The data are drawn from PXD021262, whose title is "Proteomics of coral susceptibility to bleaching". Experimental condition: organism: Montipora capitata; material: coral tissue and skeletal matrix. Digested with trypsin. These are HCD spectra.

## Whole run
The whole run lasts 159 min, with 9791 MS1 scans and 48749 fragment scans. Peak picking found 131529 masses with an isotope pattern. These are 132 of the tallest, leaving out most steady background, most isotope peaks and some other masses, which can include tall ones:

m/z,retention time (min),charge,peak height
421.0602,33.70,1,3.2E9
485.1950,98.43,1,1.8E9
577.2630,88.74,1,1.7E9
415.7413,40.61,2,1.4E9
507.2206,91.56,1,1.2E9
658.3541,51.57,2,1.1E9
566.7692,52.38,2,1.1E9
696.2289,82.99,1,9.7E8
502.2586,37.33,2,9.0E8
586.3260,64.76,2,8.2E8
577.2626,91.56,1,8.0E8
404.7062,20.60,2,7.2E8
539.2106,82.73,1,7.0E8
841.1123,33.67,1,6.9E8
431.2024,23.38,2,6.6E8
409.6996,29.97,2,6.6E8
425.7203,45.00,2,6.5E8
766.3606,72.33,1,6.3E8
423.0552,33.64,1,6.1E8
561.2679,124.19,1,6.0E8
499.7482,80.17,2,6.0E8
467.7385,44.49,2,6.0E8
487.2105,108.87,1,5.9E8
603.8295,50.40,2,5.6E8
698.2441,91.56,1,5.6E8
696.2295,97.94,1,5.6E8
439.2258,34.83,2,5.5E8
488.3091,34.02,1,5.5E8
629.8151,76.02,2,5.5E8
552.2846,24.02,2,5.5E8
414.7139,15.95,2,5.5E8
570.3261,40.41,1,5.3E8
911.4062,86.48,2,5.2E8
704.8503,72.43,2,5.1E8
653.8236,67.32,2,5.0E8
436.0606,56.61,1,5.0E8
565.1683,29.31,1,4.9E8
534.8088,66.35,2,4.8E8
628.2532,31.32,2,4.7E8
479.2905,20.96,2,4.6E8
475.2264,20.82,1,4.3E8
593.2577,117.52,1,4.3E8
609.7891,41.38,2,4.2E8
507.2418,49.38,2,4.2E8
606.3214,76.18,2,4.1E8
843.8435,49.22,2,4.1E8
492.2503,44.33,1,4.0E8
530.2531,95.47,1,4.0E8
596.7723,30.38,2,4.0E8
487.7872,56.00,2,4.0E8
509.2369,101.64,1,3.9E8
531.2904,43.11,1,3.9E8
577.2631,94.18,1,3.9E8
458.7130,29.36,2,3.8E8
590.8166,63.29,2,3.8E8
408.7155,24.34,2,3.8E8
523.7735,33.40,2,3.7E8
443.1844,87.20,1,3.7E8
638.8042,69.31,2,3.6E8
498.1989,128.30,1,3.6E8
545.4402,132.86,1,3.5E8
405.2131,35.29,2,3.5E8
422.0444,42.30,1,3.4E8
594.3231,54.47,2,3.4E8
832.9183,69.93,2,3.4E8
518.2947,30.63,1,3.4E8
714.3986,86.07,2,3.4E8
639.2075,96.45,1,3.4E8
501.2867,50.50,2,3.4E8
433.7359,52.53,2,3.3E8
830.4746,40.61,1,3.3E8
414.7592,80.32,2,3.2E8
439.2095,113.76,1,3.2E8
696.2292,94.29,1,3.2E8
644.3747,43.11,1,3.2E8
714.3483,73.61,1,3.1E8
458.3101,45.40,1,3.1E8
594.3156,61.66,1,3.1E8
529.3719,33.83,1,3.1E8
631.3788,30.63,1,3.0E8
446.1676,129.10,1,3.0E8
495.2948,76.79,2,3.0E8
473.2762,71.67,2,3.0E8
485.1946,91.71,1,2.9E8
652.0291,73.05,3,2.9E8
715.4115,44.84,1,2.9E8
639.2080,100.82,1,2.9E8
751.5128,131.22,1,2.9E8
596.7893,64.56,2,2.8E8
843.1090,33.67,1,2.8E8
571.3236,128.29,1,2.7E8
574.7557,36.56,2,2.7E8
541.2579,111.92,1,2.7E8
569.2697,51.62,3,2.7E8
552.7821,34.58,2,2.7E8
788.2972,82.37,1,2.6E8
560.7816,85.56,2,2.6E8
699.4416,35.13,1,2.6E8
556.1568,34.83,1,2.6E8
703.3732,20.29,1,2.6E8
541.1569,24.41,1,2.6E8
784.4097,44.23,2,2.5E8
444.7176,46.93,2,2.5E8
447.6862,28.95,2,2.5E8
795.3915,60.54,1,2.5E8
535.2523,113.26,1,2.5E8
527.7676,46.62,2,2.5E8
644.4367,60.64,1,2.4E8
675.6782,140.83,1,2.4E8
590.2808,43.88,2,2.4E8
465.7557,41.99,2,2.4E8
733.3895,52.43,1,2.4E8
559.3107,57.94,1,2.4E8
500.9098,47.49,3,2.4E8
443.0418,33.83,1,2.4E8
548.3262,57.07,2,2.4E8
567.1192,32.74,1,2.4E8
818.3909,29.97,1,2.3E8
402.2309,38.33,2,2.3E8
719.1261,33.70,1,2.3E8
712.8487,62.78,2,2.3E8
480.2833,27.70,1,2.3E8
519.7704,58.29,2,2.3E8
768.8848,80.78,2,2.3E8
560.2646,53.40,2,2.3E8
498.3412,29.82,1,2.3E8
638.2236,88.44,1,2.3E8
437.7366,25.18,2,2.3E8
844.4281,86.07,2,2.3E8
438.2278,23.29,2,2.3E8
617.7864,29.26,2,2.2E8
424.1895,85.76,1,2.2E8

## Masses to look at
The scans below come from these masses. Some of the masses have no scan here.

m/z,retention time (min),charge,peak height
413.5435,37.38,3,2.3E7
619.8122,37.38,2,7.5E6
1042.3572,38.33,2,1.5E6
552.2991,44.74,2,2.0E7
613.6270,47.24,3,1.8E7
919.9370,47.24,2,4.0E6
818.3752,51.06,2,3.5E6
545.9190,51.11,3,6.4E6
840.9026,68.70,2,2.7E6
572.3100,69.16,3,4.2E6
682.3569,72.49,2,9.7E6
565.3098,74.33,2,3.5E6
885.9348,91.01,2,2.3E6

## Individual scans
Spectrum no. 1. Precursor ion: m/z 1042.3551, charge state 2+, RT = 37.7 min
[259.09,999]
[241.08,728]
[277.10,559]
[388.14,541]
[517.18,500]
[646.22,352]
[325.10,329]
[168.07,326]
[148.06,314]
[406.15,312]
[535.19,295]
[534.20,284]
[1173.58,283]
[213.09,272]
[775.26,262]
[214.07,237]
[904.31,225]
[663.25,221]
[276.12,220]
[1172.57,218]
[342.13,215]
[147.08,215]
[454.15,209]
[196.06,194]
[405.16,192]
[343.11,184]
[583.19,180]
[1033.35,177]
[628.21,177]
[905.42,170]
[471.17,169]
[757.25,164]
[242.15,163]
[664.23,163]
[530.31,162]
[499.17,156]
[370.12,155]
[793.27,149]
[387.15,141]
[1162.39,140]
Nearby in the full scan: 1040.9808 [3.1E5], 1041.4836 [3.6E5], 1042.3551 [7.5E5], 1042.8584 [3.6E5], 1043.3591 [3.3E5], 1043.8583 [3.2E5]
Proposed sequence: EEEEEEEEEEEEEEEE (prob. 99%)
Marked peaks: 148.06 [y1], 277.10 [y2], 406.15 [y3], 535.19 [y4], 664.23 [y5], 793.27 [y6], 259.09 [b2], 388.14 [b3], 517.18 [b4], 646.22 [b5], 775.26 [b6], 904.31 [b7], 1033.35 [b8], 1162.39 [b9], 241.08 [b2-H2O], 370.12 [b3-H2O], 499.17 [b4-H2O], 628.21 [b5-H2O], 757.25 [b6-H2O]

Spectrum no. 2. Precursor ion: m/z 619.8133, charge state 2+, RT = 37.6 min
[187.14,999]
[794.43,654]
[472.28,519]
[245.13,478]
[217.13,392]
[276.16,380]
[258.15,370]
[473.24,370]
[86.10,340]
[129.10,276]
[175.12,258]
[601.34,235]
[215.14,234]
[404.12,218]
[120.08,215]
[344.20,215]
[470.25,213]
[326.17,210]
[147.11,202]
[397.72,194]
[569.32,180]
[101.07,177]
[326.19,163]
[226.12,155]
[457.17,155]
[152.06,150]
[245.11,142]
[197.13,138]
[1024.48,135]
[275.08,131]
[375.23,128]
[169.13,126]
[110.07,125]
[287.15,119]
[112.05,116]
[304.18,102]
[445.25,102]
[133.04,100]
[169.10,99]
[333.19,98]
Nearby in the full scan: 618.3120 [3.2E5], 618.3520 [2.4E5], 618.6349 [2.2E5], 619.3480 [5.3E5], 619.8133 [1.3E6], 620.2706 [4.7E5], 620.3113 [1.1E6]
Proposed sequence: TLDDPQVHASR (prob. 99%)
Marked peaks: 175.12 [y1], 333.19 [y3], 470.25 [y4], 569.32 [y5], 794.43 [y7], 397.72 [y7++], 1024.48 [y9], 215.14 [b2], 276.16 [y5-H2O++], 197.13 [b2-H2O], 187.14 [a2], 226.12 [PQ internal], 86.10 [Imm-L/I], 101.07 [Imm-Q], 110.07 [Imm-H]

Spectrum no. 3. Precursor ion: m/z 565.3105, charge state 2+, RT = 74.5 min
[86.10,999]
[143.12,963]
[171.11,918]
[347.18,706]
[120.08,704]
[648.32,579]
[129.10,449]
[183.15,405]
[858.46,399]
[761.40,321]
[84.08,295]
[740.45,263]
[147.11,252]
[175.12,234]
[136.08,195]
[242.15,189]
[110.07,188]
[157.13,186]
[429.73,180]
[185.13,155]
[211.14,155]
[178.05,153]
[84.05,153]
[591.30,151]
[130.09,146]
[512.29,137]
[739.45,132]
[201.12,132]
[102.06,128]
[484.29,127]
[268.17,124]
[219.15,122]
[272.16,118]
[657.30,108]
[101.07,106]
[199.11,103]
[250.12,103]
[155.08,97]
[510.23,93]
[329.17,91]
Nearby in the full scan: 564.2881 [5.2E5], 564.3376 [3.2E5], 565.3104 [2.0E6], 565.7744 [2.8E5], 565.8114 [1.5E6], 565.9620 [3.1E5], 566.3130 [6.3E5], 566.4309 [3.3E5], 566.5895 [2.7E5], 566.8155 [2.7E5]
Proposed sequence: AVTPLGPFPCK (prob. 99%)
Marked peaks: 147.11 [y1], 250.12 [y2], 347.18 [y3], 591.30 [y5], 648.32 [y6], 761.40 [y7], 858.46 [y8], 429.73 [y8++], 171.11 [b2], 272.16 [b3], 129.10 [y1-H2O], 130.09 [y1-NH3], 329.17 [y3-H2O], 143.12 [a2], 155.08 [GP internal], 183.15 [PL-CO internal], 199.11 [TP internal], 201.12 [VT internal], 211.14 [PL internal], 268.17 [PLG internal], 512.29 [PLGPF internal], 84.08 [Imm-K-NH3], 86.10 [Imm-L/I], 120.08 [Imm-F]

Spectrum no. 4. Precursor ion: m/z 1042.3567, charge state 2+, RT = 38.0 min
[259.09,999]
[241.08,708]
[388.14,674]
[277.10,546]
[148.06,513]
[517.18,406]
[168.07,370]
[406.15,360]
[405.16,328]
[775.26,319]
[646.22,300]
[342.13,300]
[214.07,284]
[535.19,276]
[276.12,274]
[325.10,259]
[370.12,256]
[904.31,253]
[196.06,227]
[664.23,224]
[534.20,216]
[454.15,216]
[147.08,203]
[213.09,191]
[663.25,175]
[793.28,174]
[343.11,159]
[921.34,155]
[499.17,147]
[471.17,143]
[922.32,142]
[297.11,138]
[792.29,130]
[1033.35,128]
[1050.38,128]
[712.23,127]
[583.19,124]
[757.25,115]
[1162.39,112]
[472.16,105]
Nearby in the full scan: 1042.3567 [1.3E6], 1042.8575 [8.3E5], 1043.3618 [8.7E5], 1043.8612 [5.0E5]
The same precursor as scan 1 and at about the same time. The peaks in common include that scan's b8, b9, y1, y2, y3, y4, y5 and y6.
Proposed sequence: EEEEEEEEEEEEEEEE (prob. 99%)
Marked peaks: 148.06 [y1], 277.10 [y2], 406.15 [y3], 535.19 [y4], 664.23 [y5], 793.28 [y6], 922.32 [y7], 259.09 [b2], 388.14 [b3], 517.18 [b4], 646.22 [b5], 775.26 [b6], 904.31 [b7], 1033.35 [b8], 1162.39 [b9], 241.08 [b2-H2O], 370.12 [b3-H2O], 499.17 [b4-H2O], 757.25 [b6-H2O]

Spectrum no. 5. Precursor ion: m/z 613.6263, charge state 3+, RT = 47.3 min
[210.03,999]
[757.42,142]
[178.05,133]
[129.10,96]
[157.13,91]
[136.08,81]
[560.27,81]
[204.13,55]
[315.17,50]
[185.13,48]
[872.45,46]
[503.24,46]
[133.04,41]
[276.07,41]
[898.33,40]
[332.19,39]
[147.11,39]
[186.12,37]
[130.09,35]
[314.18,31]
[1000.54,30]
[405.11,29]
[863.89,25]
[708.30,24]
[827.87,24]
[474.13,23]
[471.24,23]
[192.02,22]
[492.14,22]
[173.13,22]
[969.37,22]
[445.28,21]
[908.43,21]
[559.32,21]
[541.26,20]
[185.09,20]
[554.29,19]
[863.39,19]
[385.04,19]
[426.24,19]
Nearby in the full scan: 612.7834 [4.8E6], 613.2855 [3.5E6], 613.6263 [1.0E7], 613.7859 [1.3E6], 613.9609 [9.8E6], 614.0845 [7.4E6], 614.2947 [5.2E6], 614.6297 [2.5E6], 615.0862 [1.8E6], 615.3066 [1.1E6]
Proposed sequence: IAC[Carbamidomethyl]DESYKDPTNLQGK (prob. 99%)
Marked peaks: 147.11 [y1], 204.13 [y2], 332.19 [y3], 445.28 [y4], 559.32 [y5], 757.42 [y7], 872.45 [y8], 1000.54 [y9], 827.87 [y14++], 863.39 [y15++], 185.13 [b2], 129.10 [y1-H2O], 130.09 [y1-NH3], 186.12 [y2-H2O], 314.18 [y3-H2O], 315.17 [y3-NH3], 157.13 [a2], 405.11 [C[Carbamidomethyl]DE internal], 426.24 [PTNL internal], 492.14 [C[Carbamidomethyl]DES internal], 554.29 [PTNLQ internal], 133.04 [Imm-C(cam)], 136.08 [Imm-Y], 863.89 [y15++ M+1]

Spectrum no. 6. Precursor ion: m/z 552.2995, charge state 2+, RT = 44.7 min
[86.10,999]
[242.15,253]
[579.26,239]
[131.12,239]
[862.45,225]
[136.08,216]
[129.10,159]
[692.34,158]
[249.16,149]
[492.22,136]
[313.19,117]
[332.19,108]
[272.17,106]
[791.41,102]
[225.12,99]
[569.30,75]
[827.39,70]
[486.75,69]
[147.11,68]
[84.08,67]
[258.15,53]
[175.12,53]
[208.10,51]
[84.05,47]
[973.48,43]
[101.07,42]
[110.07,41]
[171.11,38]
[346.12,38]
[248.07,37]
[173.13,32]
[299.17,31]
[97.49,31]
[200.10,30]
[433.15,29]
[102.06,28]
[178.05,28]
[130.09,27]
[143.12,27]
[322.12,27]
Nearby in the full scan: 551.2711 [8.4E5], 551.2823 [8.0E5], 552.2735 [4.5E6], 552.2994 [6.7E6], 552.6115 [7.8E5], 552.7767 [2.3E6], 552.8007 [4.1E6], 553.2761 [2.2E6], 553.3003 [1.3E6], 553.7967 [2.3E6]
Proposed sequence: IQAVLSC[Carbamidomethyl]GQK (prob. 99%)
Marked peaks: 147.11 [y1], 332.19 [y3], 492.22 [y4], 579.26 [y5], 692.34 [y6], 791.41 [y7], 862.45 [y8], 242.15 [b2], 313.19 [b3], 129.10 [y1-H2O], 130.09 [y1-NH3], 258.15 [y2-NH3], 973.48 [y9-NH3], 486.75 [y9-H2O++], 225.12 [b2-NH3], 143.12 [AV-CO internal], 171.11 [AV internal], 200.10 [QA internal], 248.07 [SC[Carbamidomethyl] internal], 299.17 [QAV internal], 346.12 [C[Carbamidomethyl]GQ internal], 433.15 [SC[Carbamidomethyl]GQ internal], 84.05 [Imm-Q-NH3], 84.08 [Imm-K-NH3], 86.10 [Imm-L/I], 101.07 [Imm-Q]

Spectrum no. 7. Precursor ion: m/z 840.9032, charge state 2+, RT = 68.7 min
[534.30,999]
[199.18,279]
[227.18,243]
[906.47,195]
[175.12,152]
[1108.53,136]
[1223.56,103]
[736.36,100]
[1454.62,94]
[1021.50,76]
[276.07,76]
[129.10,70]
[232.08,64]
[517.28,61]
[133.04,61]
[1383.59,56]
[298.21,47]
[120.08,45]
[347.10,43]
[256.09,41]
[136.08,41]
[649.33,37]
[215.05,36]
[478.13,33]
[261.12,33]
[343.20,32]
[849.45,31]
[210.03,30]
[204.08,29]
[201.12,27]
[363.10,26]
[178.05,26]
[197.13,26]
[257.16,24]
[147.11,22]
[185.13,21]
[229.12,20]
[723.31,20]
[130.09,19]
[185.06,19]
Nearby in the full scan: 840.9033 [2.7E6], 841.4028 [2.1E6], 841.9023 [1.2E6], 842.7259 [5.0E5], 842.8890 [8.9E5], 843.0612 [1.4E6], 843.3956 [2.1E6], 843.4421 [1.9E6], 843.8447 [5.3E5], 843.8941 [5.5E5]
Proposed sequence: LLAC[Carbamidomethyl]DSDGLSDPYVR (prob. 99%)
Marked peaks: 175.12 [y1], 534.30 [y4], 649.33 [y5], 736.36 [y6], 849.45 [y7], 906.47 [y8], 1021.50 [y9], 1108.53 [y10], 1223.56 [y11], 1383.59 [y12], 1454.62 [y13], 227.18 [b2], 298.21 [b3], 257.16 [y2-NH3], 517.28 [y4-NH3], 199.18 [a2], 185.13 [LA internal], 201.12 [LS internal], 204.08 [AC[Carbamidomethyl]-CO internal], 232.08 [AC[Carbamidomethyl] internal], 261.12 [PY internal], 276.07 [C[Carbamidomethyl]D internal], 347.10 [AC[Carbamidomethyl]D internal], 363.10 [C[Carbamidomethyl]DS internal], 478.13 [C[Carbamidomethyl]DSD internal], 133.04 [Imm-C(cam)], 136.08 [Imm-Y]

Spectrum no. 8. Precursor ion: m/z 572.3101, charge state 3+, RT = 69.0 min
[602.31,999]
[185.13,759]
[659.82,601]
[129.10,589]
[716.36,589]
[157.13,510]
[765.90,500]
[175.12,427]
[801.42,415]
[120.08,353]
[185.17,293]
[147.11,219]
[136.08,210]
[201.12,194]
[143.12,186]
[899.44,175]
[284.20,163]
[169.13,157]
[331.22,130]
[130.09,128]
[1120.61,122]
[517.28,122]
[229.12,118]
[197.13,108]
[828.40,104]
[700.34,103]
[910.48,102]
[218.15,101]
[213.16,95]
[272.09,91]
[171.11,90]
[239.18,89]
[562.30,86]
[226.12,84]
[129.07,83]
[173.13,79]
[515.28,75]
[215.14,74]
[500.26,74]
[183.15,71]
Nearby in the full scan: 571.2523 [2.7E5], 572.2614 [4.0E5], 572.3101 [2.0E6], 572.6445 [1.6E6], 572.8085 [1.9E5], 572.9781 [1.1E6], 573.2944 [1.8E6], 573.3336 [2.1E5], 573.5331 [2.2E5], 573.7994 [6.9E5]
Proposed sequence: IAVLDSSLAQAEGERR (prob. 99%)
Marked peaks: 175.12 [y1], 331.22 [y2], 517.28 [y4], 515.28 [y9++], 602.31 [y11++], 659.82 [y12++], 716.36 [y13++], 765.90 [y14++], 801.42 [y15++], 185.13 [b2], 284.20 [b3], 500.26 [y4-NH3], 700.34 [y6-NH3], 828.40 [y7-NH3], 899.44 [y8-NH3], 157.13 [a2], 143.12 [AV-CO internal], 171.11 [AV internal], 173.13 [SL-CO internal], 185.17 [VL-CO internal], 201.12 [SL internal], 213.16 [VL internal], 229.12 [LD internal]

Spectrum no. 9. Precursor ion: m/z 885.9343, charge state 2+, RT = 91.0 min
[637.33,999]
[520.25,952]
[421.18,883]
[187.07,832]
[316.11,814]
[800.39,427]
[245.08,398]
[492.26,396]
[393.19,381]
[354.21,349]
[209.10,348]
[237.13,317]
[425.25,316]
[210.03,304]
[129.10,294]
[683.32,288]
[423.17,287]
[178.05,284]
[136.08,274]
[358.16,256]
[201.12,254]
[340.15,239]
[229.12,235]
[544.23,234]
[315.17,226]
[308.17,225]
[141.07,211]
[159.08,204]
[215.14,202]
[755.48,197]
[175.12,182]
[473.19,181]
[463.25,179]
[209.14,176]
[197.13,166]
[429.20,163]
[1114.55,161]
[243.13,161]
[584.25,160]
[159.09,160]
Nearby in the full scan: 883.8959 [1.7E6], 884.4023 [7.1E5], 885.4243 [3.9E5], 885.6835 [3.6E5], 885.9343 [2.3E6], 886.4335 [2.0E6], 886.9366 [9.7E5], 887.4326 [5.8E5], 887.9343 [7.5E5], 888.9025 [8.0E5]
Proposed sequence: ADELDLSNLYPDAHVV (prob. 99%)
Marked peaks: 354.21 [y3], 425.25 [y4], 637.33 [y6], 800.39 [y7], 1114.55 [y10], 187.07 [b2], 316.11 [b3], 429.20 [b4], 544.23 [b5], 159.08 [a2], 308.17 [AHV internal], 315.17 [LSN internal], 340.15 [DEL-H2O internal], 358.16 [DEL internal], 421.18 [PDAH internal], 473.19 [DELD internal], 520.25 [PDAHV internal], 136.08 [Imm-Y]

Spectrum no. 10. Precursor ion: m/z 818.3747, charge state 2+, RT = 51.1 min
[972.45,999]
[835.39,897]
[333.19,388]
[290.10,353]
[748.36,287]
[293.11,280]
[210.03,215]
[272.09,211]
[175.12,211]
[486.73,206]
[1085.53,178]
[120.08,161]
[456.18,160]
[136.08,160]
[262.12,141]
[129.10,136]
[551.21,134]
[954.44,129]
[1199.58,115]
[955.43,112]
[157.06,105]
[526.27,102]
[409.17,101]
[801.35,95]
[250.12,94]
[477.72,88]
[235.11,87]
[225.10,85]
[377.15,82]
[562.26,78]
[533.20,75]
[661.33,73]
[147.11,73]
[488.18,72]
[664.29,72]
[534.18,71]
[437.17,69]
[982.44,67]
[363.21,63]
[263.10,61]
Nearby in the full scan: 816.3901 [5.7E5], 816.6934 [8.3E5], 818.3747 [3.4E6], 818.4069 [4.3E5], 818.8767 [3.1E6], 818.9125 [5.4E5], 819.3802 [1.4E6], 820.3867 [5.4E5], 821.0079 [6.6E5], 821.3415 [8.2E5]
Proposed sequence: SSDFNIHSSVNDASR (prob. 99%)
Marked peaks: 175.12 [y1], 333.19 [y3], 562.26 [y5], 661.33 [y6], 748.36 [y7], 835.39 [y8], 972.45 [y9], 486.73 [y9++], 1085.53 [y10], 1199.58 [y11], 290.10 [b3], 437.17 [b4], 551.21 [b5], 664.29 [b6], 801.35 [b7], 954.44 [y9-H2O], 955.43 [y9-NH3], 477.72 [y9-H2O++], 157.06 [b2-H2O], 272.09 [b3-H2O], 533.20 [b5-H2O], 534.18 [b5-NH3], 409.17 [a4], 225.10 [HS internal], 235.11 [DF-CO internal], 262.12 [FN internal], 263.10 [DF internal], 377.15 [DFN internal], 120.08 [Imm-F]

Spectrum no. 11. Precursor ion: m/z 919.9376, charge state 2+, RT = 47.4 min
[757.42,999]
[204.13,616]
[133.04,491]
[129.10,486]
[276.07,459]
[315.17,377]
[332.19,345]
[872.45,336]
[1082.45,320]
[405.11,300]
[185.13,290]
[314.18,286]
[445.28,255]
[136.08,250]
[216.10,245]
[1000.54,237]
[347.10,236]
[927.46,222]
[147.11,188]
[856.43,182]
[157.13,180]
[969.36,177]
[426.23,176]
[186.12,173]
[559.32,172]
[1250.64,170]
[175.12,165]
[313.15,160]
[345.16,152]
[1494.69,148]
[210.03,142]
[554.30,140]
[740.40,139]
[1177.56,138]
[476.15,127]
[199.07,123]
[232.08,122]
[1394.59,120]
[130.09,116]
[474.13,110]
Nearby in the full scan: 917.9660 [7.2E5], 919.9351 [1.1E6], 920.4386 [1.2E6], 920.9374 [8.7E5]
The same neutral mass as scan 5, in a different charge state and at about the same time. Recurring here: that scan's y1, y2, y3, y4, y5, y7, y8 and y9.
Proposed sequence: IAC[Carbamidomethyl]DESYKDPTNLQGK (prob. 99%)
Marked peaks: 147.11 [y1], 204.13 [y2], 332.19 [y3], 445.28 [y4], 559.32 [y5], 757.42 [y7], 872.45 [y8], 1000.54 [y9], 1250.64 [y11], 185.13 [b2], 345.16 [b3], 1082.45 [b9], 1394.59 [b12], 129.10 [y1-H2O], 130.09 [y1-NH3], 186.12 [y2-H2O], 314.18 [y3-H2O], 315.17 [y3-NH3], 740.40 [y7-NH3], 157.13 [a2], 216.10 [TN internal], 232.08 [AC[Carbamidomethyl] internal], 276.07 [C[Carbamidomethyl]D internal], 313.15 [PTN internal], 347.10 [AC[Carbamidomethyl]D internal], 405.11 [C[Carbamidomethyl]DE internal], 426.23 [PTNL internal], 476.15 [AC[Carbamidomethyl]DE internal], 133.04 [Imm-C(cam)], 136.08 [Imm-Y]

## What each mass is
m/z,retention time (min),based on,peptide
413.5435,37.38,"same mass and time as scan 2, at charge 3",TLDDPQVHASR
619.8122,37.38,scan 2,TLDDPQVHASR
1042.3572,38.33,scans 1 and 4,EEEEEEEEEEEEEEEE
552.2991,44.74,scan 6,IQAVLSC[Carbamidomethyl]GQK
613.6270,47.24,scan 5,IAC[Carbamidomethyl]DESYKDPTNLQGK
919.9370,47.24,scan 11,IAC[Carbamidomethyl]DESYKDPTNLQGK
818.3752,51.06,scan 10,SSDFNIHSSVNDASR
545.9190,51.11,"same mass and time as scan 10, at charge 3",SSDFNIHSSVNDASR
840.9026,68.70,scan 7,LLAC[Carbamidomethyl]DSDGLSDPYVR
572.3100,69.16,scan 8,IAVLDSSLAQAEGERR
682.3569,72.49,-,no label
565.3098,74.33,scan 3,AVTPLGPFPCK
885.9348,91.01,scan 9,ADELDLSNLYPDAHVV